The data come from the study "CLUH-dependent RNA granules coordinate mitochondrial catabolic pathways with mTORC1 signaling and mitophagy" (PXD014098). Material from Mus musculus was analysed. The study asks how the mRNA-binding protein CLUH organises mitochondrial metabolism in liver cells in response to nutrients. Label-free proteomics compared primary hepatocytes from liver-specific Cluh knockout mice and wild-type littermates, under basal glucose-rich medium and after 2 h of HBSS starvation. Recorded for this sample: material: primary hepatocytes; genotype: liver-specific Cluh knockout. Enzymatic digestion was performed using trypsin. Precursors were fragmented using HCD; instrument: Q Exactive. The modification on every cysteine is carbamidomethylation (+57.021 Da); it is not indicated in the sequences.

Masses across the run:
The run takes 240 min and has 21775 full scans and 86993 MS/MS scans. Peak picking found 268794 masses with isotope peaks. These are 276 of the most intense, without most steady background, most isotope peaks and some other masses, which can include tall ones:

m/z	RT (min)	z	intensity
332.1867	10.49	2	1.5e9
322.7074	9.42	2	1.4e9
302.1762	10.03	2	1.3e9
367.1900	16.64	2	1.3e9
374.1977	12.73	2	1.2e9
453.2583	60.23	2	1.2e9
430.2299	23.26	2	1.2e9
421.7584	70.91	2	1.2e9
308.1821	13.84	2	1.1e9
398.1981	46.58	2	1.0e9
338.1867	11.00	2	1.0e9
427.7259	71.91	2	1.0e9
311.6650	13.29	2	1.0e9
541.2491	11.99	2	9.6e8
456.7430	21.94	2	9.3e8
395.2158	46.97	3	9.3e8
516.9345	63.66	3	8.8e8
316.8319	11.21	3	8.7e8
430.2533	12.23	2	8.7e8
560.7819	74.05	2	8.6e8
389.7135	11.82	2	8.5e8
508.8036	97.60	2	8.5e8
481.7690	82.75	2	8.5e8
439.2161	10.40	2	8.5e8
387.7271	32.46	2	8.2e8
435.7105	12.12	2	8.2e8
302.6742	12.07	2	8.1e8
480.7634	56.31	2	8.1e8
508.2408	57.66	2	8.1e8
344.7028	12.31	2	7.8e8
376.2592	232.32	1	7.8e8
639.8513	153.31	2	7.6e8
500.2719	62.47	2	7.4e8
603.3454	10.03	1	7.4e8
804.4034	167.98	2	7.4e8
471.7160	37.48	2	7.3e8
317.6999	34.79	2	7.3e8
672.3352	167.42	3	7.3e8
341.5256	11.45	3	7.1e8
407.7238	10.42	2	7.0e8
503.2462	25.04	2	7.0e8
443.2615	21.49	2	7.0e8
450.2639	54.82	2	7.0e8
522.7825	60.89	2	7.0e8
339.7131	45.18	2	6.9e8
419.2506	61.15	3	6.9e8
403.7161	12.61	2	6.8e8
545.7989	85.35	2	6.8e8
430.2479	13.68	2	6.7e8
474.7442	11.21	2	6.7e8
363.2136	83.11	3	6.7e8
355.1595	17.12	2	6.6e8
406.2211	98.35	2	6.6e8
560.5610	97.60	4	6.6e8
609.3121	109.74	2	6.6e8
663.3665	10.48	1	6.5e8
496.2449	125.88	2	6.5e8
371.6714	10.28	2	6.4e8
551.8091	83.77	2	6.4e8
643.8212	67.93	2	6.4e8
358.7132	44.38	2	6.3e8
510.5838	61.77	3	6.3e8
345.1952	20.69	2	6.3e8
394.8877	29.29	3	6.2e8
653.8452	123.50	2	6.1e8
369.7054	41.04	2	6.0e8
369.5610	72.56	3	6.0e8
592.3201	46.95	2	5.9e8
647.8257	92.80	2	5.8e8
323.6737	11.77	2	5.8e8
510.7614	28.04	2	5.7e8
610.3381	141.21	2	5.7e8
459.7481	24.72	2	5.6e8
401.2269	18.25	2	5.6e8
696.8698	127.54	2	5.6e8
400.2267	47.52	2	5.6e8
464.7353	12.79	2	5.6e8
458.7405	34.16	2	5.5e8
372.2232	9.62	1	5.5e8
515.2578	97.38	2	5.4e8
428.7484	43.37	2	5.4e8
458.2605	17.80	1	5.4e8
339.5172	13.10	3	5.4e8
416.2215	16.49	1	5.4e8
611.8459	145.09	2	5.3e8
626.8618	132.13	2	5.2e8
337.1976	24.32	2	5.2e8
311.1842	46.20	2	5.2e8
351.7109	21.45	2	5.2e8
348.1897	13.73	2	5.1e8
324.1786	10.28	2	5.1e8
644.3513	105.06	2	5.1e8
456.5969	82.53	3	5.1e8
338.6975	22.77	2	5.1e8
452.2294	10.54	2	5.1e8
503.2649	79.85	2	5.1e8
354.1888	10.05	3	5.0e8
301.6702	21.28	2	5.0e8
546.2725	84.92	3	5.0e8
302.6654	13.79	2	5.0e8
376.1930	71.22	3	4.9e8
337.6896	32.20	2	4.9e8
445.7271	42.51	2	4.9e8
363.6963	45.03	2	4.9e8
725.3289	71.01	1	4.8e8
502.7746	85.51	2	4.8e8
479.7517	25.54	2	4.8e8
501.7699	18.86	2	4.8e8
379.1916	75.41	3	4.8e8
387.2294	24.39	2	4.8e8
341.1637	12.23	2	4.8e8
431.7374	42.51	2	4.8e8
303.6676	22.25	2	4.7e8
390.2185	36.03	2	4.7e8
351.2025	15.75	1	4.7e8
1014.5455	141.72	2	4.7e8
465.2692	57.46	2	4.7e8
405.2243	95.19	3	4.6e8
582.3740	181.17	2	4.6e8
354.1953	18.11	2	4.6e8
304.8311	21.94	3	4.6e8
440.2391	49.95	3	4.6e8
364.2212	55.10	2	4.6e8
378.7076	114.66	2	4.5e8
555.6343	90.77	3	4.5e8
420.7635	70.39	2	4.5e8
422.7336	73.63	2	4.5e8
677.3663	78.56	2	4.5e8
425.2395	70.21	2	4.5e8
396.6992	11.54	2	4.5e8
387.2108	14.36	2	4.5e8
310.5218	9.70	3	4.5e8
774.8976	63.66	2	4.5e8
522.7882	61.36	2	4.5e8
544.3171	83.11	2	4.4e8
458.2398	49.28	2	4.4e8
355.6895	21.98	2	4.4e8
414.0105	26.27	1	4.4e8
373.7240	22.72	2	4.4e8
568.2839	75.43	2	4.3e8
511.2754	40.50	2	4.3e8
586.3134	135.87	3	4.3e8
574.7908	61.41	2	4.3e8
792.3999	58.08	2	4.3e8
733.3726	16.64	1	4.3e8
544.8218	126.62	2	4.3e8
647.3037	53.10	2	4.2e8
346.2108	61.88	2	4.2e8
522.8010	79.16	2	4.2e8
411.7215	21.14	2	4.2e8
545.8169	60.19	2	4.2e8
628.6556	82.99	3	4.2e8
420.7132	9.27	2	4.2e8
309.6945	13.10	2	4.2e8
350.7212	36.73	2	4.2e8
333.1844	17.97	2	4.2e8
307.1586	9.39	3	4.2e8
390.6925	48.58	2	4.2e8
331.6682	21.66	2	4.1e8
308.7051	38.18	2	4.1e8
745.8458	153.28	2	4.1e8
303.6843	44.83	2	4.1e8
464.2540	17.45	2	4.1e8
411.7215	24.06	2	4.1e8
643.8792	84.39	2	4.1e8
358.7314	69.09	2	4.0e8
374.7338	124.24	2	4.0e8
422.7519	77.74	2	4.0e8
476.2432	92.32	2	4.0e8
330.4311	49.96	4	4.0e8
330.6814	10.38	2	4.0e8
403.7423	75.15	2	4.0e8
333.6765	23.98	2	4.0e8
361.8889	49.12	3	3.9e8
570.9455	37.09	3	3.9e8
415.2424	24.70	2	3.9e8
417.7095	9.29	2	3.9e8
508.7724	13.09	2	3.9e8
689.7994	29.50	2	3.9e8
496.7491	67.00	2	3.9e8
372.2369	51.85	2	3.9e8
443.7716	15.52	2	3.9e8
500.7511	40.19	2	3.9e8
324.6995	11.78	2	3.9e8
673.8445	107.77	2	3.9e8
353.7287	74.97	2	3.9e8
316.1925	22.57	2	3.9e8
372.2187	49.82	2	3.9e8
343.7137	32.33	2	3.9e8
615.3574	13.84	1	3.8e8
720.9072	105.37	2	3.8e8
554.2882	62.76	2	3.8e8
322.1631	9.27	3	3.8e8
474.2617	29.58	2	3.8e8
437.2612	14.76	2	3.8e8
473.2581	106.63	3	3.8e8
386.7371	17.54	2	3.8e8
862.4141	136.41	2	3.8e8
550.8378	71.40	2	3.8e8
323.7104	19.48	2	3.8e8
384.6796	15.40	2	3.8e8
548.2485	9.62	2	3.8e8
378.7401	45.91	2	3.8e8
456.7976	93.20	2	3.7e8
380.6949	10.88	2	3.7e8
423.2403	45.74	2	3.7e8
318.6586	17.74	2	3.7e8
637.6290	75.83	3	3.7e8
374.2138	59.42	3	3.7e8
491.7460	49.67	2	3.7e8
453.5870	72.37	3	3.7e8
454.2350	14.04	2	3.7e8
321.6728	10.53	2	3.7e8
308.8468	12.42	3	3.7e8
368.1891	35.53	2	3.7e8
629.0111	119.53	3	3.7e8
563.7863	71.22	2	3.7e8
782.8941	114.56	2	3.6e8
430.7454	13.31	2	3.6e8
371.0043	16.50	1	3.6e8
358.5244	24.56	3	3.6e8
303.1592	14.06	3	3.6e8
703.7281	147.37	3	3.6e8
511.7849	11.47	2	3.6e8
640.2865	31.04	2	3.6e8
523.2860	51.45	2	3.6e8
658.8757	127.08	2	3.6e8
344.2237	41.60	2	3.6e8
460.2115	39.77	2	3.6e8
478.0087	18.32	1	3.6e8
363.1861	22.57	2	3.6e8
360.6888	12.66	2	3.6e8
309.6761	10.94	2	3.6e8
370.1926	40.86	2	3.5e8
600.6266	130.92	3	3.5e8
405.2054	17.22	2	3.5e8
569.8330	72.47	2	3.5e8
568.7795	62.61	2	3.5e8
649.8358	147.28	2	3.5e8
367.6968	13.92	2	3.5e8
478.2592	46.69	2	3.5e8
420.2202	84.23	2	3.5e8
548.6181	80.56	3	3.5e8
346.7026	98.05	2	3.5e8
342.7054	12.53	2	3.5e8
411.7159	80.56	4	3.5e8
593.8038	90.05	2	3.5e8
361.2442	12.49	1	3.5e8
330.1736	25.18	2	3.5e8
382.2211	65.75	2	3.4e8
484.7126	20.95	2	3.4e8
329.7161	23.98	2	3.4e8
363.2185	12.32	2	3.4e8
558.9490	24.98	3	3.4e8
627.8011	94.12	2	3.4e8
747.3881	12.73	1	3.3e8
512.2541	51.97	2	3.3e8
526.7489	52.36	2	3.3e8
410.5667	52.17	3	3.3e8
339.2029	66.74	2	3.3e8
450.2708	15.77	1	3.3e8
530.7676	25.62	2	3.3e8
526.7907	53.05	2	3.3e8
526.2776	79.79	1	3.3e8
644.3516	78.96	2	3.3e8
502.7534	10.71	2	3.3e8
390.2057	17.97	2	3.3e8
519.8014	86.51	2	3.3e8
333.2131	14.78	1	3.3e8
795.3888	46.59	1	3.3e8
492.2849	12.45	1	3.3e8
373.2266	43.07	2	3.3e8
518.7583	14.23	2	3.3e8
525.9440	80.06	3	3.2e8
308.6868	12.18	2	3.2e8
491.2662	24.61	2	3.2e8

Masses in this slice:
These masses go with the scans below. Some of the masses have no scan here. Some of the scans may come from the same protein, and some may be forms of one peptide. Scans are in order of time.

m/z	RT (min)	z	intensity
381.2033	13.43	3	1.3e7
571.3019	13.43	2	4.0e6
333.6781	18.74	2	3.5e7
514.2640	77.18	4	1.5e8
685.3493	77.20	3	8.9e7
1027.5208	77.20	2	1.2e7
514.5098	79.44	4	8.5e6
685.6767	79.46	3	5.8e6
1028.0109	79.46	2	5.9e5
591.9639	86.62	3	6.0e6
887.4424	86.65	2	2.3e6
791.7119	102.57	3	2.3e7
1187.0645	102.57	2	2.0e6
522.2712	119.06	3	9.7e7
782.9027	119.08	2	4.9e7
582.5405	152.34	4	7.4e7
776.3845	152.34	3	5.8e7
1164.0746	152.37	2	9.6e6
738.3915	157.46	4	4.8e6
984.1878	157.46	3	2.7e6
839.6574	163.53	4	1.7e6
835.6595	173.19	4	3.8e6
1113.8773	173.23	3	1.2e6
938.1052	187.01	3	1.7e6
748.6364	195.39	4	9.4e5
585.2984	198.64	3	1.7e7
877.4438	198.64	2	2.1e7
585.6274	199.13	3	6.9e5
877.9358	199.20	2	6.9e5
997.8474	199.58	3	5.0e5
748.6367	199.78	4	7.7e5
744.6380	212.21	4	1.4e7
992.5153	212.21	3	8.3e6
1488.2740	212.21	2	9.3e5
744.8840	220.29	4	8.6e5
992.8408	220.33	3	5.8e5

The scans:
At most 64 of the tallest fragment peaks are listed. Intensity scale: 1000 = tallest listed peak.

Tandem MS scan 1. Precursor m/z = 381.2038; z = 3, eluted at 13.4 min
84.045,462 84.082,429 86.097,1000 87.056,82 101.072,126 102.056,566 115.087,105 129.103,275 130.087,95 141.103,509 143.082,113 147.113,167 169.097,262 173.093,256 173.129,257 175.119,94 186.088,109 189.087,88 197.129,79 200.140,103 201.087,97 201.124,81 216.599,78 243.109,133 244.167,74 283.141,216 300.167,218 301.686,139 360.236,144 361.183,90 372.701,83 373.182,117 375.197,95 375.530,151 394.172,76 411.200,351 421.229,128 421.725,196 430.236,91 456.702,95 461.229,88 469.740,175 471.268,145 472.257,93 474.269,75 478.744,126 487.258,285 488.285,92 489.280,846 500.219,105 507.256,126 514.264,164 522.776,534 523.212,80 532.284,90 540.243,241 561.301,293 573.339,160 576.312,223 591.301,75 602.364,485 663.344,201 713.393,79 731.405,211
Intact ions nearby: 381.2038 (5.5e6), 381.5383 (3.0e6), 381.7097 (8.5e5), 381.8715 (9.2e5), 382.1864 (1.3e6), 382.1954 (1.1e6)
Matches:
  PANQEIERGK - 0.99
Ions assigned:
86.10  L/I immonium
489.28  y(4)
102.06  E immonium
522.78  y(9)++
141.10  a(2)
602.36  y(5)
84.05  E-H2O immonium
84.08  K-NH3 immonium
411.20  b(4)
487.26  y(8)++
129.10  y(1)-H2O
169.10  b(2)
540.24  b(5)
283.14  b(3)
731.41  y(6)
421.73  y(7)-NH3++
469.74  b(8)++
147.11  y(1)
514.26  y(9)-NH3++
375.53  precursor-NH3+++
471.27  y(4)-H2O
360.24  y(3)
301.69  y(5)++
243.11  internal NQ
421.23  y(7)-H2O++
101.07  Q immonium
478.74  y(8)-NH3++
186.09  internal AN
130.09  y(1)-NH3
375.20  precursor-H2O+++
472.26  y(4)-NH3
430.24  y(7)++
461.23  b(8)-NH3++
87.06  N immonium
523.21  b(5)-NH3
713.39  y(6)-H2O
394.17  b(4)-NH3

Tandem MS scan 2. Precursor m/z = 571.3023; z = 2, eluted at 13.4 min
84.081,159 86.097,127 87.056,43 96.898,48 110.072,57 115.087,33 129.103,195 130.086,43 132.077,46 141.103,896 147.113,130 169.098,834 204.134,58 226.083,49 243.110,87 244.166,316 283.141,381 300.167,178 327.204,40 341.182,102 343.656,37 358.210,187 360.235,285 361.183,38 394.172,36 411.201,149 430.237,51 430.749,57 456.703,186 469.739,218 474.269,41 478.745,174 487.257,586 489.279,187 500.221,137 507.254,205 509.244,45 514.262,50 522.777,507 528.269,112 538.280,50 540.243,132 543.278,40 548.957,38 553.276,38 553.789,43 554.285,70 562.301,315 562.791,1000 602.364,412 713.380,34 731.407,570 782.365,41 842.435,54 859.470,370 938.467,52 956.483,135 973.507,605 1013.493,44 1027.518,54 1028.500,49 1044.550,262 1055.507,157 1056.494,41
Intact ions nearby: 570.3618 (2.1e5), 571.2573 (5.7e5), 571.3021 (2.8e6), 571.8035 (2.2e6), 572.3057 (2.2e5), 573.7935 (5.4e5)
The same neutral mass as scan 1, at another charge and at about the same time. The peaks in common include scan 1's y(1), y(3), y(4), y(5), y(6), y(7)++, y(8)++ and y(9)++.
Matches:
  PANQEIERGK - 0.99
Ions assigned:
562.79  precursor-NH3++
141.10  a(2)
169.10  b(2)
973.51  y(8)
487.26  y(8)++
731.41  y(6)
522.78  y(9)++
602.36  y(5)
283.14  b(3)
859.47  y(7)
562.30  precursor-H2O++
360.24  y(3)
1044.55  y(9)
469.74  b(8)++
129.10  y(1)-H2O
489.28  y(4)
478.75  y(8)-NH3++
84.08  K-NH3 immonium
411.20  b(4)
956.48  y(8)-NH3
540.24  b(5)
147.11  y(1)
86.10  L/I immonium
243.11  internal NQ
204.13  y(2)
1027.52  y(9)-NH3
842.44  y(7)-NH3
938.47  b(8)
430.24  y(7)++
514.26  y(9)-NH3++
130.09  y(1)-NH3
87.06  N immonium
782.37  b(7)
394.17  b(4)-NH3

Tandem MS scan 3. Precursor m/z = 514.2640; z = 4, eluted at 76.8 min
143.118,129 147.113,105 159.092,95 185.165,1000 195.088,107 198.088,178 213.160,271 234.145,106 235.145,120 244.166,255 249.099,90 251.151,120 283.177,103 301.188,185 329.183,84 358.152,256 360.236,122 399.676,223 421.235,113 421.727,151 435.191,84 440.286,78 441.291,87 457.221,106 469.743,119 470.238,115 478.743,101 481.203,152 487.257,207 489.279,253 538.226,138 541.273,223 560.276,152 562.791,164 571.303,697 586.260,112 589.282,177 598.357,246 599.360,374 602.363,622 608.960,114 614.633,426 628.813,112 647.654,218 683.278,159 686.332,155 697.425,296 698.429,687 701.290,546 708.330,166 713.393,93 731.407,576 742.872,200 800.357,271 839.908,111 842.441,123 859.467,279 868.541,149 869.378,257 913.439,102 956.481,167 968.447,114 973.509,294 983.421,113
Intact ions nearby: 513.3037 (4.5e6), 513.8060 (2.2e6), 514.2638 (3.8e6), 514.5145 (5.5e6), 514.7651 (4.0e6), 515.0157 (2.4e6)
Compared with scan 2, the neutral mass is about 912.44 Da heavier. Recurring here: that scan's y(1), y(3), y(4), y(5), y(6), y(7), y(8) and y(8)++.
Matches:
  IVYGHLDDPANQEIERGK - 0.99
Ions assigned:
185.17  a(2)
571.30  y(10)++
602.36  y(5)
731.41  y(6)
614.63  y(16)+++
973.51  y(8)
859.47  y(7)
213.16  b(2)
358.15  internal YGH
489.28  y(4)
541.27  b(10)++
647.65  y(17)+++
487.26  y(8)++
742.87  y(13)++
589.28  b(11)-H2O++
956.48  y(8)-NH3
562.79  y(10)-NH3++
686.33  y(12)++
481.20  internal HLDD
560.28  y(15)+++
421.73  y(7)-NH3++
842.44  y(7)-NH3
360.24  y(3)
251.15  internal HL
421.24  y(7)-H2O++
628.81  y(11)++
839.91  y(15)++
195.09  internal GH
457.22  b(8)++
147.11  y(1)
913.44  b(8)
478.74  y(8)-NH3++
713.39  y(6)-H2O
Looks chimeric with: GTGIVSAPVPK [z=2] - y(2) 244.17, b(4) 329.18, y(4) 440.29, y(6) 598.36, y(7) 697.43

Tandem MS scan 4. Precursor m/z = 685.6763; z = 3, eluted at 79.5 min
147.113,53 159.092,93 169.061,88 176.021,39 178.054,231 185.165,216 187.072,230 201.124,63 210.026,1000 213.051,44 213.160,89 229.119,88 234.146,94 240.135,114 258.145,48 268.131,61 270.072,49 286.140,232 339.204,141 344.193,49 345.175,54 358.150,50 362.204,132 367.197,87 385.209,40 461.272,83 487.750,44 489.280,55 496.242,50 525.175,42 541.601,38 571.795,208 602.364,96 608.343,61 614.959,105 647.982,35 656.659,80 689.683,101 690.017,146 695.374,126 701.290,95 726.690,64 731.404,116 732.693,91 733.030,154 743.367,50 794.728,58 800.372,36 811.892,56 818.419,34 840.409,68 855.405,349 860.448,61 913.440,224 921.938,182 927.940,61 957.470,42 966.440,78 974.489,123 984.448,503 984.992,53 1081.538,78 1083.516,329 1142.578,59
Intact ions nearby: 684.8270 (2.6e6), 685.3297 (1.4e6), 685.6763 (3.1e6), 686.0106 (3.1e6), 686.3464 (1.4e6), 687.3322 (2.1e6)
Compared with scan 3, the neutral mass is about 0.98 Da heavier. The peaks in common include that scan's b(2), b(8), y(1), y(4), y(5) and y(6). Shifted by that mass, divided by the ion's charge: scan 3's y(7) to 860.45, y(8) to 974.49, y(8)++ to 487.75, y(10)++ to 571.80, y(13)++ to 743.37.
Matches:
  IVYGHLDDPANQ[Deamidated]EIERGK - 0.98
Ions assigned:
913.44  b(8)
185.17  a(2)
571.80  y(10)++
921.94  y(16)++
974.49  y(8)
731.40  y(6)
614.96  y(16)+++
602.36  y(5)
213.16  b(2)
1081.54  b(10)
840.41  y(15)++
860.45  y(7)
1142.58  y(10)
811.89  y(14)++
489.28  y(4)
147.11  y(1)
743.37  y(13)++
358.15  internal YGH
487.75  y(8)++
957.47  y(8)-NH3
647.98  y(17)+++

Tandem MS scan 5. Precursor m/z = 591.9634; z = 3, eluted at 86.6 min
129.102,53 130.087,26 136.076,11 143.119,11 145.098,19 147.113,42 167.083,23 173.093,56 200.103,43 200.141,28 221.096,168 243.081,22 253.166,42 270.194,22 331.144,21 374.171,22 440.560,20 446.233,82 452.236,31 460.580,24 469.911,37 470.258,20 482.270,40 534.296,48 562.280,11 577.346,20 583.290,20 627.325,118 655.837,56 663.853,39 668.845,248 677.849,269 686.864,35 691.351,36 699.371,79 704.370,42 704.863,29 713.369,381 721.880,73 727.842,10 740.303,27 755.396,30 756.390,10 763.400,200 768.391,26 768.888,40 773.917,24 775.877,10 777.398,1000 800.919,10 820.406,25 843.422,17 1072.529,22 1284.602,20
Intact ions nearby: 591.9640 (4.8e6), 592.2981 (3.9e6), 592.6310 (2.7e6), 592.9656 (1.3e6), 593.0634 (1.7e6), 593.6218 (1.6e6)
Matches:
  LRPDRVAMQDATAQMA - 0.99
Ions assigned:
777.40  b(14)++
713.37  b(13)++
677.85  b(12)++
668.85  b(12)-H2O++
221.10  y(2)
627.33  b(11)++
173.09  internal AT
534.30  b(9)++
200.10  internal AQ
253.17  b(2)-NH3
768.89  b(14)-NH3++
482.27  b(4)
768.39  b(14)-H2O++
270.19  b(2)
331.14  y(3)-H2O
583.29  b(10)-NH3++
145.10  internal AT-CO

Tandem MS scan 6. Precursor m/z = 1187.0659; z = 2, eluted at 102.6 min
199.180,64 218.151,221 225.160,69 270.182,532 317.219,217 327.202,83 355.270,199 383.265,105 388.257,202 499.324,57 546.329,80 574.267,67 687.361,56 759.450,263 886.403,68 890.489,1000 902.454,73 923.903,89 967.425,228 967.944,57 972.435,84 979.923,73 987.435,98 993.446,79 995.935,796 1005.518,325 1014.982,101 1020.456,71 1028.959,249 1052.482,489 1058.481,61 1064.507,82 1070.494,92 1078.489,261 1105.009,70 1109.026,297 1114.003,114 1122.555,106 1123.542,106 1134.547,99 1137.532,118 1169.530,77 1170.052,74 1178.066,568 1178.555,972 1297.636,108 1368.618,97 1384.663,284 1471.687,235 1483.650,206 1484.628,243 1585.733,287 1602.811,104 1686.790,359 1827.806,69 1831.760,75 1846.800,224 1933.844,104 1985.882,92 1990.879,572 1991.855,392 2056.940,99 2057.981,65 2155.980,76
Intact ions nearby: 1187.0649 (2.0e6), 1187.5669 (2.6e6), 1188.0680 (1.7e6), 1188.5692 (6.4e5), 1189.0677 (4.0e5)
Matches:
  VGLIGSCTNSSYEDMGRSAAVAK - 0.99
Ions assigned:
890.49  y(9)
1178.56  precursor-NH3++
995.94  y(19)++
1990.88  y(19)
1178.07  precursor-H2O++
270.18  b(3)
1052.48  y(20)++
1686.79  y(16)
1005.52  y(10)
1109.03  y(21)++
1585.73  y(15)
1384.66  y(13)
759.45  y(8)
1078.49  b(21)++
1028.96  b(20)++
1471.69  y(14)
967.43  y(18)++
1846.80  y(17)
218.15  y(2)
317.22  y(3)
1483.65  b(14)
388.26  y(4)
355.27  a(4)
1137.53  y(22)++
1114.00  b(22)++
1297.64  y(12)
383.27  b(4)
1933.84  y(18)
1134.55  y(11)
2056.94  b(20)
987.44  y(19)-NH3++
1368.62  b(13)
1985.88  b(19)
923.90  y(17)++
972.44  b(10)-NH3
546.33  y(6)
993.45  b(19)++
2155.98  b(21)
902.45  b(9)
1020.46  b(20)-NH3++
1105.01  b(22)-H2O++
1827.81  b(17)
1058.48  b(11)-H2O
687.36  b(7)

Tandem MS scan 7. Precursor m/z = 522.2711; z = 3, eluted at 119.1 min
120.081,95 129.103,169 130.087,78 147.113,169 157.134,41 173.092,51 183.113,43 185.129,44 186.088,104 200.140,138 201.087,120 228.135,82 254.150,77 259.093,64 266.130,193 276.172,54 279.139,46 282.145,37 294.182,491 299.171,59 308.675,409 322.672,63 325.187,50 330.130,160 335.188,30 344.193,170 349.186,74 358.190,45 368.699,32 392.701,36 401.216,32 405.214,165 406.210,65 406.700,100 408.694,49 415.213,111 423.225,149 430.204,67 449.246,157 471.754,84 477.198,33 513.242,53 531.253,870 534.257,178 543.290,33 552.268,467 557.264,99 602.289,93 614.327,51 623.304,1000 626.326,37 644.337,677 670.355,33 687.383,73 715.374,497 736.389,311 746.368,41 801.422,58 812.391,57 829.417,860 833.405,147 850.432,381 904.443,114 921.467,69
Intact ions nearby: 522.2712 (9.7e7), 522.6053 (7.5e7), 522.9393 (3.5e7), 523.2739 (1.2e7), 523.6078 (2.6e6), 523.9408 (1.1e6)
Matches:
  TGRTDIANLAEEFK - 0.99
Ions assigned:
623.30  y(5)
531.25  b(5)
829.42  b(8)
644.34  b(6)
715.37  b(7)
294.18  y(2)
552.27  y(4)
850.43  y(7)
736.39  y(6)
266.13  b(5)++
534.26  y(4)-H2O
147.11  y(1)
129.10  y(1)-H2O
405.21  y(3)-H2O
330.13  internal AEE
423.23  y(3)
833.41  y(7)-NH3
200.14  internal NL-CO
201.09  internal AE
904.44  y(8)-NH3
415.21  b(8)++
186.09  internal AN
406.70  b(8)-NH3++
120.08  F immonium
471.75  b(9)++
228.14  internal NL
130.09  y(1)-NH3
349.19  b(7)-H2O++
687.38  a(7)
921.47  y(8)
430.20  internal GRTD
406.21  b(8)-H2O++
259.09  internal EE
322.67  b(6)++
299.17  internal IAN
801.42  a(8)
812.39  b(8)-NH3
276.17  y(2)-H2O
513.24  b(5)-H2O
173.09  internal AE-CO
358.19  b(7)++
185.13  internal IA
157.13  internal IA-CO
626.33  b(6)-H2O
477.20  internal AEEF
368.70  y(6)++

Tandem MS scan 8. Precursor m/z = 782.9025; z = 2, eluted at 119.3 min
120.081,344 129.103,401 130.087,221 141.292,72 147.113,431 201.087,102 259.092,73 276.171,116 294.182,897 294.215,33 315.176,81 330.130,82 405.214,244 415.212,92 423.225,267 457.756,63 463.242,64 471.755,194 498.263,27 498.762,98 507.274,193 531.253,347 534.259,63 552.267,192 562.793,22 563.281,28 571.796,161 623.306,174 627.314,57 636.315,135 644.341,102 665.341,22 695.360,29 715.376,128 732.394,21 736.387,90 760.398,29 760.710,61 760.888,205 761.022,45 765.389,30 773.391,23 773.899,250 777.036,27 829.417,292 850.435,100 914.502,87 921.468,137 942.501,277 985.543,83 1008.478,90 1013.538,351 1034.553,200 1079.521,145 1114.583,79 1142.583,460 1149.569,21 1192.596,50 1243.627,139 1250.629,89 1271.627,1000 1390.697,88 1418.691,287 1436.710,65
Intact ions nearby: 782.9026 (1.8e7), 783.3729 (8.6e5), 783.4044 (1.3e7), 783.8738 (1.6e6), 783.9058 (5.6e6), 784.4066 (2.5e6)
Same neutral mass as scan 7, in a different charge state and at about the same time. Shared peaks include scan 7's y(1), y(2), y(3), y(4), y(5), y(6), y(7) and y(8).
Matches:
  TGRTDIANLAEEFK - 0.99
Ions assigned:
1271.63  b(12)
294.18  y(2)
1142.58  b(11)
147.11  y(1)
129.10  y(1)-H2O
1013.54  b(10)
531.25  b(5)
120.08  F immonium
829.42  b(8)
1418.69  b(13)
942.50  b(9)
423.23  y(3)
773.90  precursor-H2O++
405.21  y(3)-H2O
130.09  y(1)-NH3
1034.55  y(9)
471.76  b(9)++
507.27  b(10)++
552.27  y(4)
623.31  y(5)
571.80  b(11)++
1243.63  a(12)
921.47  y(8)
636.32  b(12)++
715.38  b(7)
276.17  y(2)-H2O
201.09  internal AE
644.34  b(6)
850.44  y(7)
498.76  b(10)-NH3++
415.21  b(8)++
736.39  y(6)
1250.63  y(11)
1390.70  a(13)
914.50  a(9)
985.54  a(10)
330.13  internal AEE
315.18  b(3)
1114.58  a(11)
259.09  internal EE
463.24  b(9)-NH3++
534.26  y(4)-H2O
627.31  b(6)-NH3
695.36  y(12)-NH3++
563.28  b(11)-NH3++
498.26  b(10)-H2O++
562.79  b(11)-H2O++

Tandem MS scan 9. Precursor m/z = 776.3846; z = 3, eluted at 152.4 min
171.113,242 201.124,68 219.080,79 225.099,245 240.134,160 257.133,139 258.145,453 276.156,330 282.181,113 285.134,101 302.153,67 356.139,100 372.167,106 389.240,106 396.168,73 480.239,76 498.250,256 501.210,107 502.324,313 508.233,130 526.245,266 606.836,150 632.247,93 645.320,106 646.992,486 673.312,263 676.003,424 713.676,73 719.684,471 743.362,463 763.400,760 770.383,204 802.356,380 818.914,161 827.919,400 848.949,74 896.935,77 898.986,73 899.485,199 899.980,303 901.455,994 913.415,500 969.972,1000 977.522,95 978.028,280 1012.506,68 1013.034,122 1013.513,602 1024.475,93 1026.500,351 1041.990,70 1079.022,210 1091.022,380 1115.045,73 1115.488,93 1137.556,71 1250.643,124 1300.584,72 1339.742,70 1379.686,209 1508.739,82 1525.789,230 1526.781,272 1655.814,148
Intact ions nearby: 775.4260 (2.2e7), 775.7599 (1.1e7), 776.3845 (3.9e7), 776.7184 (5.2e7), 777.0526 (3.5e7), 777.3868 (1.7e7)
Matches:
  VAMSHFEPSEYIRYDLLEK - 0.99
Ions assigned:
901.46  y(14)++
763.40  y(12)++
913.42  b(15)++
719.68  y(17)+++
743.36  y(18)+++
258.15  y(2)-H2O
676.00  y(16)+++
827.92  y(13)++
802.36  b(7)
1091.02  b(18)++
1026.50  b(17)++
276.16  y(2)
502.32  y(4)
1526.78  y(12) isotope
526.25  b(5)
673.31  b(6)
498.25  a(5)
225.10  internal SH
171.11  b(2)
1525.79  y(12)
1079.02  y(17)++
770.38  precursor-H2O+++
818.91  y(13)-H2O++
606.84  y(9)++
508.23  b(5)-H2O
501.21  internal SHFE
372.17  internal SHF
645.32  a(6)
389.24  y(3)
285.13  internal HF
356.14  internal MSH
1115.49  b(10)
219.08  internal MS
302.15  b(3)

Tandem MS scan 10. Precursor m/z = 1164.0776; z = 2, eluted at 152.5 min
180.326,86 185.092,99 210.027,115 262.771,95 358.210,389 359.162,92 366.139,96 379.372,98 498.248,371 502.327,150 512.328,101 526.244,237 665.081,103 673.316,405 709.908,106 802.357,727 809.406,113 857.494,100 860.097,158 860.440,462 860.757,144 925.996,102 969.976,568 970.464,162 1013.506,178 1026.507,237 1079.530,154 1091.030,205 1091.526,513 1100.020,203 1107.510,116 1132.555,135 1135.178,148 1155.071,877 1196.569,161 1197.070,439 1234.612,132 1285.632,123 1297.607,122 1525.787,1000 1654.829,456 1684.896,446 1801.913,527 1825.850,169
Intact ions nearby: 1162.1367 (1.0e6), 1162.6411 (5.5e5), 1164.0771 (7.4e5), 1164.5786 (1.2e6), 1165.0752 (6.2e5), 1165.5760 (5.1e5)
The same neutral mass as scan 9, in a different charge state and at about the same time. Recurring here: that scan's b(5), b(6), b(7), b(17)++, b(18)++, y(4) and y(12).
Matches:
  VAMSHFEPSEYIRYDLLEK - 0.90
Ions assigned:
1525.79  y(12)
1155.07  precursor-H2O++
802.36  b(7)
969.98  y(15)++
1801.91  y(14)
1091.53  b(18)++ isotope
1654.83  y(13)
673.32  b(6)
1026.51  b(17)++
526.24  b(5)
1091.03  b(18)++
1013.51  y(16)++
1825.85  b(15)
502.33  y(4)
185.09  internal PS

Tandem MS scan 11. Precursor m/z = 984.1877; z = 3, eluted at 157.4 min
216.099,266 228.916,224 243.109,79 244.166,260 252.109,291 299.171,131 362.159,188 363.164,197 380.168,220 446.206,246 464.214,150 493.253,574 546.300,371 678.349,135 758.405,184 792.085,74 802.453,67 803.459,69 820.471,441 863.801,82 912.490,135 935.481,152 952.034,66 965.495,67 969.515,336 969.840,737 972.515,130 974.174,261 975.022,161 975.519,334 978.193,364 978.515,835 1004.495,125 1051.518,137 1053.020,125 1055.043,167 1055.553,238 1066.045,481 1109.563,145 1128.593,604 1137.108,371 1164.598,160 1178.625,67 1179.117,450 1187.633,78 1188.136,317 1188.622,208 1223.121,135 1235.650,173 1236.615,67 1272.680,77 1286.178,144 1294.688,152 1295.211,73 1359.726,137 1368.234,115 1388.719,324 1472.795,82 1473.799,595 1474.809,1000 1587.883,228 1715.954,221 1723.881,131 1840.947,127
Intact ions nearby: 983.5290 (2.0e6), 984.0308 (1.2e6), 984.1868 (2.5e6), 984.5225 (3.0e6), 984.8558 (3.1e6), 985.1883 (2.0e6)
Matches:
  SQFTITPGSEQIRATIERDGYAQILR - 0.90
Ions assigned:
978.52  precursor-NH3+++
1128.59  y(20)-NH3++
1066.05  b(19)++
1179.12  y(21)-NH3++
820.47  y(7)
546.30  y(9)++
1137.11  y(20)++
978.19  precursor-H2O+++
1388.72  b(25)++
216.10  b(2)
446.21  b(4)-H2O
363.16  b(3)
1235.65  y(22)-NH3++
1294.69  y(23)++
464.21  b(4)
1286.18  y(23)-NH3++
1359.73  y(24)-NH3++
912.49  y(24)+++
678.35  b(6)
1368.23  y(24)++
1187.63  y(21)++
1178.63  y(21)-H2O++
952.03  y(16)++

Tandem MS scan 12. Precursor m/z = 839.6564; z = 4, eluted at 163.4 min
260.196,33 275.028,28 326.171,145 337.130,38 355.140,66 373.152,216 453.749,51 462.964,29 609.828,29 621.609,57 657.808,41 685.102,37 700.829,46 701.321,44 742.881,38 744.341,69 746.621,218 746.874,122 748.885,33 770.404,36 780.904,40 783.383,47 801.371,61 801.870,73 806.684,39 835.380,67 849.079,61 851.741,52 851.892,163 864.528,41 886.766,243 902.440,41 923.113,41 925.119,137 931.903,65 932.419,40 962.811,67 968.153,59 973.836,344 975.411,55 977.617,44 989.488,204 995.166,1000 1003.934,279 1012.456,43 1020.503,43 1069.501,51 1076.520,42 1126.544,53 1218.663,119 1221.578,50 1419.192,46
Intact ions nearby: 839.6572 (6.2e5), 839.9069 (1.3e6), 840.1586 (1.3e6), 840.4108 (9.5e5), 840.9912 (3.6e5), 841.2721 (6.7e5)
Matches:
  EGWPLDIRVGLIGSCTNSSYEDM[Oxidation]GRSAAVAK - 0.90
Ions assigned:
995.17  y(28)+++
1003.93  y(19)++
886.77  y(25)+++
746.62  y(28)++++
373.15  b(3)
851.89  y(16)++
326.17  internal PLD
925.12  y(26)+++
746.87  y(28)++++ isotope
1218.66  b(11)-H2O
801.87  y(15)++ isotope
744.34  y(14)++
962.81  y(27)+++
355.14  b(3)-H2O
931.90  y(17)++
801.37  y(15)++
849.08  y(24)+++
621.61  y(17)+++
975.41  y(18)++
453.75  y(9)++
700.83  y(13)++
609.83  b(11)-H2O++

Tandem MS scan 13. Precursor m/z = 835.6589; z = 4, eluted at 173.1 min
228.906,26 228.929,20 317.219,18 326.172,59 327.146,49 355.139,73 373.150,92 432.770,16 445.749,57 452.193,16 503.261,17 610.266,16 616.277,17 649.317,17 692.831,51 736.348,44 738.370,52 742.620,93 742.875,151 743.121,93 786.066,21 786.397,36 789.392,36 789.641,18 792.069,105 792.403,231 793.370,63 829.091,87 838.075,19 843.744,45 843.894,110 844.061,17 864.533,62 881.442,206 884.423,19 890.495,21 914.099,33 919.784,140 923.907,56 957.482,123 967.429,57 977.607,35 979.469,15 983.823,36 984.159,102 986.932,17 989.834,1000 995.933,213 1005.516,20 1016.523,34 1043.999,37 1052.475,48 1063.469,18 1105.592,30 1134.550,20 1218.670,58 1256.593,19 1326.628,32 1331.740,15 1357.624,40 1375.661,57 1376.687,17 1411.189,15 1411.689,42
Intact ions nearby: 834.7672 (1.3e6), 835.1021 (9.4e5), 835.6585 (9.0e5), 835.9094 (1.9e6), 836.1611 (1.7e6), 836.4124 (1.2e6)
Against scan 12, the neutral mass is about 15.99 Da lighter. The peaks in common include that scan's b(3). Moved by the same mass, divided by the ion's charge: scan 12's y(9)++ to 445.75, y(13)++ to 692.83, y(14)++ to 736.35, y(15)++ to 793.37, y(16)++ to 843.89.
Matches:
  EGWPLDIRVGLIGSCTNSSYEDMGRSAAVAK - 0.99
Ions assigned:
989.83  y(28)+++
995.93  y(19)++
881.44  y(25)+++
742.88  y(28)++++ isotope
919.78  y(26)+++
957.48  y(27)+++
843.89  y(16)++
743.12  y(28)++++ 2nd isotope
742.62  y(28)++++
373.15  b(3)
355.14  b(3)-H2O
793.37  y(15)++
326.17  internal PLD
1218.67  b(11)-H2O
967.43  y(18)++
445.75  y(9)++
923.91  y(17)++
692.83  y(13)++
1052.48  y(20)++
843.74  y(24)+++
736.35  y(14)++
1105.59  b(10)-H2O
890.50  y(9)
1005.52  y(10)
1134.55  y(11)
1256.59  y(24)-NH3++
317.22  y(3)
503.26  y(10)++
649.32  y(12)++
986.93  y(19)-H2O++
616.28  y(17)+++
452.19  b(4)-H2O
1331.74  b(12)-H2O

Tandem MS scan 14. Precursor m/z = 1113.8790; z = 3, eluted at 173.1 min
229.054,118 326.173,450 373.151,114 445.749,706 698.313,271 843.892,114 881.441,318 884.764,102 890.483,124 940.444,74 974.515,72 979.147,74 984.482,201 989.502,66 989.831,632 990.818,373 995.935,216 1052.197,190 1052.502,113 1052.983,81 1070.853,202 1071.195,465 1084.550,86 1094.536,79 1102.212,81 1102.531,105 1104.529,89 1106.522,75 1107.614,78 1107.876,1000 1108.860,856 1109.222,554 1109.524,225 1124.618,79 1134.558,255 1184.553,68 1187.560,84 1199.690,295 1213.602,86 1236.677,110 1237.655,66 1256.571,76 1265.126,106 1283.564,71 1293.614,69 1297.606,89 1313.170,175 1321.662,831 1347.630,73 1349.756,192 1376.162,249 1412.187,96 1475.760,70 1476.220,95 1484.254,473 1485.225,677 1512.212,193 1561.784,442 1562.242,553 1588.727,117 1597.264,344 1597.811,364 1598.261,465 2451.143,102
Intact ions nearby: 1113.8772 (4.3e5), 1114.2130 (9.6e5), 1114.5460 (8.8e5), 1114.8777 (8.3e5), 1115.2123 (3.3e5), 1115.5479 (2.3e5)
The same neutral mass as scan 13, in a different charge state and at about the same time. Shared peaks include scan 13's b(3), y(9), y(9)++, y(11), y(16)++, y(19)++ and y(28)+++.
Matches:
  EGWPLDIRVGLIGSCTNSSYEDMGRSAAVAK - 0.90
Ions assigned:
1107.88  precursor-H2O+++
1321.66  y(25)++
445.75  y(9)++
989.83  y(28)+++
1484.25  y(28)++
326.17  internal PLD
1597.26  b(30)++
698.31  b(6)
1134.56  y(11)
995.94  y(19)++
1512.21  b(28)++
1349.76  b(12)
890.48  y(9)
1588.73  b(30)-NH3++
373.15  b(3)
843.89  y(16)++
1236.68  b(11)
1265.13  y(24)++
1297.61  y(12)
1094.54  b(20)-H2O++

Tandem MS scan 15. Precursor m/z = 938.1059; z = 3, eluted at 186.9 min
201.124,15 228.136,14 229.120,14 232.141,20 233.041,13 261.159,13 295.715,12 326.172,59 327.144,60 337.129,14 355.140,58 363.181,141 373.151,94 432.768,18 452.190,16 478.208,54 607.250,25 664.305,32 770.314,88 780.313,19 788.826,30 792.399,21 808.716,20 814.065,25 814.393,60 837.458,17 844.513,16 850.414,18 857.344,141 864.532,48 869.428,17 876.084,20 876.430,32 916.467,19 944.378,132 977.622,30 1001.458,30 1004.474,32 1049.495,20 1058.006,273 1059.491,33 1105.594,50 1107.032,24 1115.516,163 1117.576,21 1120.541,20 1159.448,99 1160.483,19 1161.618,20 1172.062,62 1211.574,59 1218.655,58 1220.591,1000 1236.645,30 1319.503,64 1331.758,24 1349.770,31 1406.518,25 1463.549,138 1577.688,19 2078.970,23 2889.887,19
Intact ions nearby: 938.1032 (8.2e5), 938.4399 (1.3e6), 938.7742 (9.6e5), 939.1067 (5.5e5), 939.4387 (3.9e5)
Relative to scan 13, this peptide measures about 527.31 Da lighter. Shared peaks include that scan's b(3). Moved by the same mass, divided by the ion's charge: that scan's y(9) to 363.18 (y(3) here), y(10) to 478.21 (y(4) here), y(11) to 607.25 (y(5) here), y(20)++ to 788.83 (y(14)++ here).
Matches:
  EGWPLDIRVGLIGSCTNSSYEDMGR - 0.99
Ions assigned:
1220.59  y(22)++
1058.01  y(19)++
1115.52  y(20)++
363.18  y(3)
857.34  y(7)
1463.55  y(13)
944.38  y(8)
373.15  b(3)
770.31  y(6)
1319.50  y(11)
1172.06  y(21)++
1211.57  y(22)-H2O++
326.17  internal PLD
1218.66  b(11)-H2O
355.14  b(3)-H2O
478.21  y(4)
1105.59  b(10)-H2O
1349.77  b(12)
788.83  y(14)++
1001.46  y(18)++
607.25  y(5)
1406.52  y(12)
1331.76  b(12)-H2O
1049.50  y(19)-NH3++
232.14  y(2)
876.08  y(23)+++
780.31  y(14)-NH3++
869.43  b(16)-NH3++
452.19  b(4)-H2O
201.12  internal LD-CO
229.12  internal LD

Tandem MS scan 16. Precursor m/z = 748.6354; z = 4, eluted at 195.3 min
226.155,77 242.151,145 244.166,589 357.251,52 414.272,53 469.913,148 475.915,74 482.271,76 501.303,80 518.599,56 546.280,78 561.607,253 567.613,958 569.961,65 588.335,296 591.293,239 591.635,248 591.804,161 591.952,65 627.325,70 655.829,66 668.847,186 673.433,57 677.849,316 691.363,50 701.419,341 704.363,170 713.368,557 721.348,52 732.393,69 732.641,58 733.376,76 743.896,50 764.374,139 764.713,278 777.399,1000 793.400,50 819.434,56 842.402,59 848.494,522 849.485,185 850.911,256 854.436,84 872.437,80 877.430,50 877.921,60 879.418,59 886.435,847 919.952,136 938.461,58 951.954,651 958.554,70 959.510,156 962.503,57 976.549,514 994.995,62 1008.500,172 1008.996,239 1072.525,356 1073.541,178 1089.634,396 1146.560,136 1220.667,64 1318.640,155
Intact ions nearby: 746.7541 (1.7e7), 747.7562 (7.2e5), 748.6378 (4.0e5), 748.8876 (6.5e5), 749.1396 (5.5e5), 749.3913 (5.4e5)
Against scan 5, this peptide measures about 1217.64 Da heavier. Shared peaks include scan 5's b(4), b(11)++, b(12)++, b(13)++ and b(14)++.
Matches:
  LRPDRVAMQDATAQM[Oxidation]AMLQFISSGLPK - 0.99
Ions assigned:
777.40  b(14)++
567.61  b(15)+++
886.44  b(16)++
951.95  b(17)++
244.17  y(2)
713.37  b(13)++
848.49  y(8)
976.55  y(9)
1089.63  y(10)
1072.53  b(19)++
701.42  y(7)
677.85  b(12)++
588.34  y(6)
764.71  b(20)+++ isotope
850.91  b(15)++
591.29  b(16)+++
1009.00  b(18)++ isotope
668.85  b(12)-H2O++
1008.50  b(18)++
704.36  b(13)-H2O++
591.80  b(10)++
959.51  y(9)-NH3
242.15  y(5)-H2O++
764.37  b(20)+++
501.30  y(5)
226.16  y(2)-H2O
482.27  b(4)
475.92  b(13)+++
627.33  b(11)++
1220.67  y(11)
877.92  b(16)-NH3++
842.40  b(15)-NH3++
732.64  precursor-CH4SO++++
518.60  b(14)+++
414.27  y(4)
357.25  y(3)
877.43  b(16)-H2O++

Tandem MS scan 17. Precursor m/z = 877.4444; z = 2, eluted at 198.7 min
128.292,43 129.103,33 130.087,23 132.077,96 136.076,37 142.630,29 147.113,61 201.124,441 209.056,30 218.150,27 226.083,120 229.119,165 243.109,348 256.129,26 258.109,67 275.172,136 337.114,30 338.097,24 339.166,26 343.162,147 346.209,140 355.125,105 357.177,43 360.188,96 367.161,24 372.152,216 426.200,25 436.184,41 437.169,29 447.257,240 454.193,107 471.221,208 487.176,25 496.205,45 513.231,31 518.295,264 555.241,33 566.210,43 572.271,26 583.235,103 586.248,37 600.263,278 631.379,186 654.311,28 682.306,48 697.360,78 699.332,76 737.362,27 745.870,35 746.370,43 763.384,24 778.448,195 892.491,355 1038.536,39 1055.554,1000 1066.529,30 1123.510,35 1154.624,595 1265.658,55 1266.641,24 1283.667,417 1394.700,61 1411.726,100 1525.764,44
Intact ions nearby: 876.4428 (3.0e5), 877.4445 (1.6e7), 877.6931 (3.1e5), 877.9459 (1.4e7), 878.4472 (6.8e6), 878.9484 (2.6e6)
Matches:
  DINQEVYNFLATAGAK - 0.99
Ions assigned:
1055.55  y(10)
1154.62  y(11)
201.12  a(2)
1283.67  y(12)
892.49  y(9)
243.11  internal NQ
600.26  b(5)
518.30  y(6)
447.26  y(5)
372.15  internal NQE
471.22  b(4)
778.45  y(8)
631.38  y(7)
229.12  b(2)
343.16  b(3)
346.21  y(4)
275.17  y(3)
454.19  b(4)-NH3
583.24  b(5)-NH3
1411.73  y(13)
697.36  y(13)-H2O++
699.33  b(6)
258.11  internal QE
1394.70  y(13)-NH3
147.11  y(1)
1265.66  y(12)-H2O
682.31  b(6)-NH3
1525.76  y(14)
357.18  internal QEV
1038.54  y(10)-NH3
136.08  Y immonium
1123.51  b(9)
129.10  y(1)-H2O
218.15  y(2)
572.27  a(5)
339.17  internal QEV-H2O
763.38  y(14)++
1266.64  y(12)-NH3
130.09  y(1)-NH3

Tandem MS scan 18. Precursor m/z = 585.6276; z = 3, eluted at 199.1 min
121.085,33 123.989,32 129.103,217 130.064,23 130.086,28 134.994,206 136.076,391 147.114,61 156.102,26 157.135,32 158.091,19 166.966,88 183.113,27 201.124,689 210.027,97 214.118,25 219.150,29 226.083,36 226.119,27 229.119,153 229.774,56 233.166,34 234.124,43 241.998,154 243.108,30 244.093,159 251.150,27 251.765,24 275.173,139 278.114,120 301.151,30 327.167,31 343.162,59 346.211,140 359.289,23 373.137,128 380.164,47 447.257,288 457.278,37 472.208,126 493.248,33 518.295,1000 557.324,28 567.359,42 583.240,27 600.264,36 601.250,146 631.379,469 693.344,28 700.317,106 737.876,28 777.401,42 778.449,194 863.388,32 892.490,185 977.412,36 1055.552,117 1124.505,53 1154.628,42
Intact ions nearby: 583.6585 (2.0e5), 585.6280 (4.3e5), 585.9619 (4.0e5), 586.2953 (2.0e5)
Compared with scan 17, this peptide measures about 0.99 Da heavier. The peaks in common include that scan's y(4), y(5), y(6), y(7), y(8), y(9), y(10) and y(11). Shifted by that mass: that scan's b(4) to 472.21, b(5) to 601.25, b(6) to 700.32, b(9) to 1124.51.
Matches:
  DINQ[Deamidated]EVYNFLATAGAK - 0.95
Ions assigned:
518.30  y(6)
201.12  a(2)
631.38  y(7)
136.08  Y immonium
447.26  y(5)
129.10  y(1)-H2O
778.45  y(8)
892.49  y(9)
244.09  internal NQ[Deamidated]
229.12  b(2)
601.25  b(5)
346.21  y(4)
275.17  y(3)
373.14  internal NQ[Deamidated]E
472.21  b(4)
278.11  internal YN
1055.55  y(10)
700.32  b(6)
147.11  y(1)
343.16  b(3)
1124.51  b(9)
1154.63  y(11)
863.39  b(7)
301.15  internal ATAG
130.09  y(1)-NH3
583.24  b(5)-H2O

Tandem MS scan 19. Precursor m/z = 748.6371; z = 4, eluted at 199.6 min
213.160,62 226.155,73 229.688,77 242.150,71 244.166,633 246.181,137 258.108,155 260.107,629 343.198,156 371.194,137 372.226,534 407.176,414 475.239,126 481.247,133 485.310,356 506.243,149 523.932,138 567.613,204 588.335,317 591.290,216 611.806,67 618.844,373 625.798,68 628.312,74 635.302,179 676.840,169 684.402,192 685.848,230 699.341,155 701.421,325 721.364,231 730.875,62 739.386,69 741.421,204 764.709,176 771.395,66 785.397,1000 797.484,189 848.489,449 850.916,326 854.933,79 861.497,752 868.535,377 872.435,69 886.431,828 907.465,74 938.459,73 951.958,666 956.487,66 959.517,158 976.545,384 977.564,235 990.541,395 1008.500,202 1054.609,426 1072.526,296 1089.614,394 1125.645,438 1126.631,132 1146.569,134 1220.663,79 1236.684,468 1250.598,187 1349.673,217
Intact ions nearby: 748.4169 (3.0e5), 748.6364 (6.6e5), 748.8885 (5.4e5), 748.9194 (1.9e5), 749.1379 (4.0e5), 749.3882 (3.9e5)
Same precursor as scan 16, but 4 min later. A modification may sit on another residue here, which would move the fragments between the two sites. The peaks in common include that scan's b(18)++, b(19)++, y(2), y(6), y(7), y(8), y(9) and y(11).
Matches:
  LRPDRVAM[Oxidation]QDATAQMAMLQFISSGLPK - 0.90
Ions assigned:
785.40  b(14)++
886.43  b(16)++
951.96  b(17)++
244.17  y(2)
260.11  internal QM
848.49  y(8)
976.55  y(9)
850.92  b(15)++
701.42  y(7)
588.34  y(6)
1072.53  b(19)++
721.36  b(13)++
685.85  b(12)++
591.29  b(16)+++
567.61  b(15)+++
1008.50  b(18)++
684.40  y(7)-NH3
676.84  b(12)-H2O++
959.52  y(9)-NH3
523.93  b(14)+++
481.25  b(13)+++
1220.66  y(11)
226.16  y(2)-H2O
242.15  y(5)-H2O++

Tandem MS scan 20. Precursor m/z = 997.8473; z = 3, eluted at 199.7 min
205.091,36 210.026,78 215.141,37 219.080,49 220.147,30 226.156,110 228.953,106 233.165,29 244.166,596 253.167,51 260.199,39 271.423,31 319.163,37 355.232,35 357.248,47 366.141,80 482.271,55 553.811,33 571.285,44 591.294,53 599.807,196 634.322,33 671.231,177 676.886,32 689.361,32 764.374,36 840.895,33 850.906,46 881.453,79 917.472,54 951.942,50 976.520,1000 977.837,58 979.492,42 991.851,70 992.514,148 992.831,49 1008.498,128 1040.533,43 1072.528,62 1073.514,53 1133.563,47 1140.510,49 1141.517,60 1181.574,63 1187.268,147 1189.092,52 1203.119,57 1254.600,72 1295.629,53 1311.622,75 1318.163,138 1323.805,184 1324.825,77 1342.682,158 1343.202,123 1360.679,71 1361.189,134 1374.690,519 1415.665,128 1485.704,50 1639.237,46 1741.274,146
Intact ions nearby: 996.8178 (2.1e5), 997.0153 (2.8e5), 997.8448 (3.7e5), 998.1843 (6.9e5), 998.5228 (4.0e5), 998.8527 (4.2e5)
The same neutral mass as scan 19, at another charge and at about the same time. Shared peaks include scan 19's b(15)++, b(17)++, b(18)++, b(19)++ and y(2).
Matches:
  LRPDRVAM[Oxidation]QDATAQMAMLQFISSGLPK - 0.90
Ions assigned:
976.52  precursor-CH4SO+++
244.17  y(2)
1374.69  b(25)++
599.81  b(10)++
1318.16  b(24)++
1008.50  b(18)++
226.16  y(2)-H2O
991.85  precursor-H2O+++
1181.57  b(10)-NH3
1072.53  b(19)++
482.27  b(4)
591.29  b(10)-NH3++
253.17  b(2)-NH3
951.94  b(17)++
357.25  y(3)
850.91  b(15)++

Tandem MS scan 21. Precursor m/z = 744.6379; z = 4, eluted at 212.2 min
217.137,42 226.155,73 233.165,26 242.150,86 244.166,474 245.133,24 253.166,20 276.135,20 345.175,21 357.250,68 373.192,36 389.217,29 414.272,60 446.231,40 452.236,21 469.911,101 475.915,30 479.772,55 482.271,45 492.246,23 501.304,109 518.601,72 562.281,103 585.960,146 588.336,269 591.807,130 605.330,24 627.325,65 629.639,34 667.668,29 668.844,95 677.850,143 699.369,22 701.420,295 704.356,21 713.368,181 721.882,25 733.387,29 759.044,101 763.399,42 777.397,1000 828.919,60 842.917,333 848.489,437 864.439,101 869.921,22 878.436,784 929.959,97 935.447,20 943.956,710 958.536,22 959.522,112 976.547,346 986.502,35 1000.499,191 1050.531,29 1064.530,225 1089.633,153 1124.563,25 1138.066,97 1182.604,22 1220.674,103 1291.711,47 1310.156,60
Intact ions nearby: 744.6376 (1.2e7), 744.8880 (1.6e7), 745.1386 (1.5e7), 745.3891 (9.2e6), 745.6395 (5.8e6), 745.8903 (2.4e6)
Against scan 16, the neutral mass is about 15.99 Da lighter. Shared peaks include that scan's y(4), y(5), y(6), y(7), y(8), y(9), y(10) and y(11). Moved by the same mass, divided by the ion's charge: scan 16's b(15)++ to 842.92, b(15)+++ to 562.28, b(16)++ to 878.44, b(16)+++ to 585.96, b(17)++ to 943.96.
Matches:
  LRPDRVAMQDATAQMAMLQFISSGLPK - 0.99
Ions assigned:
777.40  b(14)++
878.44  b(16)++
943.96  b(17)++
244.17  y(2)
848.49  y(8)
976.55  y(9)
842.92  b(15)++
701.42  y(7)
588.34  y(6)
1064.53  b(19)++
1000.50  b(18)++
713.37  b(13)++
1089.63  y(10)
585.96  b(16)+++
677.85  b(12)++
591.81  b(10)++
959.52  y(9)-NH3
501.30  y(5)
1220.67  y(11)
562.28  b(15)+++
759.04  b(20)+++
1138.07  b(20)++
668.84  b(12)-H2O++
242.15  y(5)-H2O++
226.16  y(2)-H2O
518.60  b(14)+++
357.25  y(3)
627.33  b(11)++
1310.16  b(24)++
414.27  y(4)
479.77  y(9)-H2O++
1291.71  y(12)
482.27  b(4)
217.14  internal ML-CO
373.19  internal MLQ
629.64  b(17)+++
475.92  b(13)+++
389.22  internal LQF
245.13  internal ML
958.54  y(9)-H2O
1182.60  b(10)
869.92  b(16)-NH3++
345.18  internal ISSG
452.24  b(12)+++
704.36  b(13)-H2O++
935.45  b(17)-NH3++
276.14  internal QF
253.17  b(2)-NH3

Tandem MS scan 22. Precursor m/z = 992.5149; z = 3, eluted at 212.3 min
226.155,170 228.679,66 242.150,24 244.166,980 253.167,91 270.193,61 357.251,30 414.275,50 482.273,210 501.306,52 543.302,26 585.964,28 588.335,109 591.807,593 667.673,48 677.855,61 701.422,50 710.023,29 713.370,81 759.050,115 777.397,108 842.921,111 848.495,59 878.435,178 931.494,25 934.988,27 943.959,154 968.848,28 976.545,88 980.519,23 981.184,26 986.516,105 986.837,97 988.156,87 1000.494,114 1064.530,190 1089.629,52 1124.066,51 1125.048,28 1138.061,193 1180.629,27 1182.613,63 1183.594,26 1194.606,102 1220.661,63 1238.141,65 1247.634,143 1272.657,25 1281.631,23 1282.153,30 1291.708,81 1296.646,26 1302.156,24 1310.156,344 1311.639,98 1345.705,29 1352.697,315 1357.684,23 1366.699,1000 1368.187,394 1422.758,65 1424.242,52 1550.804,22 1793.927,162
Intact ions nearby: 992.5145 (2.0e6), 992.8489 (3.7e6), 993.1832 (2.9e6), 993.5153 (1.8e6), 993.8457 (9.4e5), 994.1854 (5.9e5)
Same neutral mass as scan 21, in a different charge state and at about the same time. Shared peaks include that scan's y(5), y(6), y(7), y(8), y(9), y(10), y(11) and y(12).
Matches:
  LRPDRVAMQDATAQMAMLQFISSGLPK - 0.99
Ions assigned:
1366.70  b(25)++
244.17  y(2)
591.81  b(10)++
1310.16  b(24)++
482.27  b(4)
1138.06  b(20)++
1064.53  b(19)++
878.44  b(16)++
226.16  y(2)-H2O
1793.93  y(17)
943.96  b(17)++
1247.63  y(23)++
1000.49  b(18)++
842.92  b(15)++
588.34  y(6)
777.40  b(14)++
986.52  precursor-H2O+++
1194.61  b(21)++
986.84  precursor-NH3+++
253.17  b(2)-NH3
976.55  y(9)
713.37  b(13)++
1291.71  y(12)
1238.14  b(22)++
1422.76  y(13)
1220.66  y(11)
1182.61  b(10)
270.19  b(2)
677.86  b(12)++
848.50  y(8)
501.31  y(5)
1089.63  y(10)
701.42  y(7)
414.28  y(4)
357.25  y(3)
1296.65  y(24)-NH3++
242.15  y(5)-H2O++
1357.68  b(25)-H2O++
1281.63  b(23)++
1550.80  y(14)

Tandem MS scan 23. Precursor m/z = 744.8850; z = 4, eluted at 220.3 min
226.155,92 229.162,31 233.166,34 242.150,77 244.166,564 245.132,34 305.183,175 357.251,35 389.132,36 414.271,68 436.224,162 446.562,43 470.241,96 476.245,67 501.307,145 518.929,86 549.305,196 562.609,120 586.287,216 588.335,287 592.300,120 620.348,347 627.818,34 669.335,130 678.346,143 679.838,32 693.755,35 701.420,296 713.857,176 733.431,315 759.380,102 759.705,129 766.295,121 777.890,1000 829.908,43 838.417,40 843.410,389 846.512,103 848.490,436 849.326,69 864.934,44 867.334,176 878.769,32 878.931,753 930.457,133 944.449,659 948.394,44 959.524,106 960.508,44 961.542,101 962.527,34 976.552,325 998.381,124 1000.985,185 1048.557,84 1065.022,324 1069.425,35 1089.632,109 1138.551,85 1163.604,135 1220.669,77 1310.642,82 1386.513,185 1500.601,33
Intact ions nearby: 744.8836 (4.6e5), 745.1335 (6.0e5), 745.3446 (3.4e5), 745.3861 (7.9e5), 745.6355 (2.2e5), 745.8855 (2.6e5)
Relative to scan 22, this peptide measures about 0.99 Da heavier. The peaks in common include that scan's y(4), y(5), y(6), y(7), y(8), y(9), y(10) and y(11). Shifted by that mass, divided by the ion's charge: that scan's b(10)++ to 592.30, b(12)++ to 678.35, b(13)++ to 713.86, b(14)++ to 777.89, b(15)++ to 843.41.
Matches:
  LRPDRVAMQ[Deamidated]DATAQMAMLQFISSGLPK - 0.85
Ions assigned:
777.89  b(14)++
878.93  b(16)++
944.45  b(17)++
244.17  y(2)
848.49  y(8)
843.41  b(15)++
976.55  y(9)
1065.02  b(19)++
701.42  y(7)
588.34  y(6)
586.29  b(16)+++
1000.99  b(18)++
713.86  b(13)++
501.31  y(5)
678.35  b(12)++
669.34  b(12)-H2O++
592.30  b(10)++
562.61  b(15)+++
1089.63  y(10)
959.52  y(9)-NH3
759.38  b(20)+++
226.16  y(2)-H2O
518.93  b(14)+++
1138.55  b(20)++
1310.64  b(24)++
242.15  y(5)-H2O++
1220.67  y(11)
414.27  y(4)
476.25  b(13)+++
357.25  y(3)
627.82  b(11)++
245.13  internal ML

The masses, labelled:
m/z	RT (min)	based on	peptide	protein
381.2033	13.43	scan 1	PANQEIERGK	Aco2
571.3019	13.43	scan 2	PANQEIERGK	Aco2
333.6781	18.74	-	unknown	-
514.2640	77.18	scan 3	IVYGHLDDPANQEIERGK	Aco2
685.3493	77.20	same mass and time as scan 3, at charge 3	IVYGHLDDPANQEIERGK	Aco2
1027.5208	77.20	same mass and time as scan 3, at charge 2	IVYGHLDDPANQEIERGK	Aco2
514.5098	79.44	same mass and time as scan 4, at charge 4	IVYGHLDDPANQ[Deamidated]EIERGK	Aco2
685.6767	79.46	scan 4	IVYGHLDDPANQ[Deamidated]EIERGK	Aco2
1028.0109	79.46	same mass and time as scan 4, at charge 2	IVYGHLDDPANQ[Deamidated]EIERGK	Aco2
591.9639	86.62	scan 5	LRPDRVAMQDATAQMA	Aco2
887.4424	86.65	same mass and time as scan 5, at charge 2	LRPDRVAMQDATAQMA	Aco2
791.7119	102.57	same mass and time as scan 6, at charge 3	VGLIGSCTNSSYEDMGRSAAVAK	Aco2
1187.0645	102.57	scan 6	VGLIGSCTNSSYEDMGRSAAVAK	Aco2
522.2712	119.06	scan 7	TGRTDIANLAEEFK	Aco2
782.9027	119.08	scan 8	TGRTDIANLAEEFK	Aco2
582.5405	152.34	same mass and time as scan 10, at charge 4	VAMSHFEPSEYIRYDLLEK	Aco2
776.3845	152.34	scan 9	VAMSHFEPSEYIRYDLLEK	Aco2
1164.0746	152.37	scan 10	VAMSHFEPSEYIRYDLLEK	Aco2
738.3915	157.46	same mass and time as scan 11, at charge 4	SQFTITPGSEQIRATIERDGYAQILR	Aco2
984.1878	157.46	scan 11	SQFTITPGSEQIRATIERDGYAQILR	Aco2
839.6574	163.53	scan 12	EGWPLDIRVGLIGSCTNSSYEDM[Oxidation]GRSAAVAK	Aco2
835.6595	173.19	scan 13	EGWPLDIRVGLIGSCTNSSYEDMGRSAAVAK	Aco2
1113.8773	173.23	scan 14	EGWPLDIRVGLIGSCTNSSYEDMGRSAAVAK	Aco2
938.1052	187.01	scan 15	EGWPLDIRVGLIGSCTNSSYEDMGR	Aco2
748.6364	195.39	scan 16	LRPDRVAMQDATAQM[Oxidation]AMLQFISSGLPK	Aco2
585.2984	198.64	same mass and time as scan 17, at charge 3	DINQEVYNFLATAGAK	Aco2
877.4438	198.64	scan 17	DINQEVYNFLATAGAK	Aco2
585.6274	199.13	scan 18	DINQ[Deamidated]EVYNFLATAGAK	Aco2
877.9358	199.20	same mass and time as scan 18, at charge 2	DINQ[Deamidated]EVYNFLATAGAK	Aco2
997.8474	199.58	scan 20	LRPDRVAM[Oxidation]QDATAQMAMLQFISSGLPK	Aco2
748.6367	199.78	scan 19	LRPDRVAM[Oxidation]QDATAQMAMLQFISSGLPK	Aco2
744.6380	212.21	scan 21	LRPDRVAMQDATAQMAMLQFISSGLPK	Aco2
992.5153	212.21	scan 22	LRPDRVAMQDATAQMAMLQFISSGLPK	Aco2
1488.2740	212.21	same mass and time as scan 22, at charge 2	LRPDRVAMQDATAQMAMLQFISSGLPK	Aco2
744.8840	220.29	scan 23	LRPDRVAMQ[Deamidated]DATAQMAMLQFISSGLPK	Aco2
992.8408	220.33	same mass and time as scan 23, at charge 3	LRPDRVAMQ[Deamidated]DATAQMAMLQFISSGLPK	Aco2

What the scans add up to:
- Scans 1, 2, 3, 4, 5, 6, 7, 8, 9, 10, 11, 12, 13, 14, 15, 16, 17, 18, 19, 20, 21, 22 and 23: 11 peptides of Aconitate hydratase, mitochondrial (Aco2, Q99KI0). These scans cover residues 32-50, 69-86, 91-117, 145-160, 310-323, 371-401 and 412-437 of its 780 residues.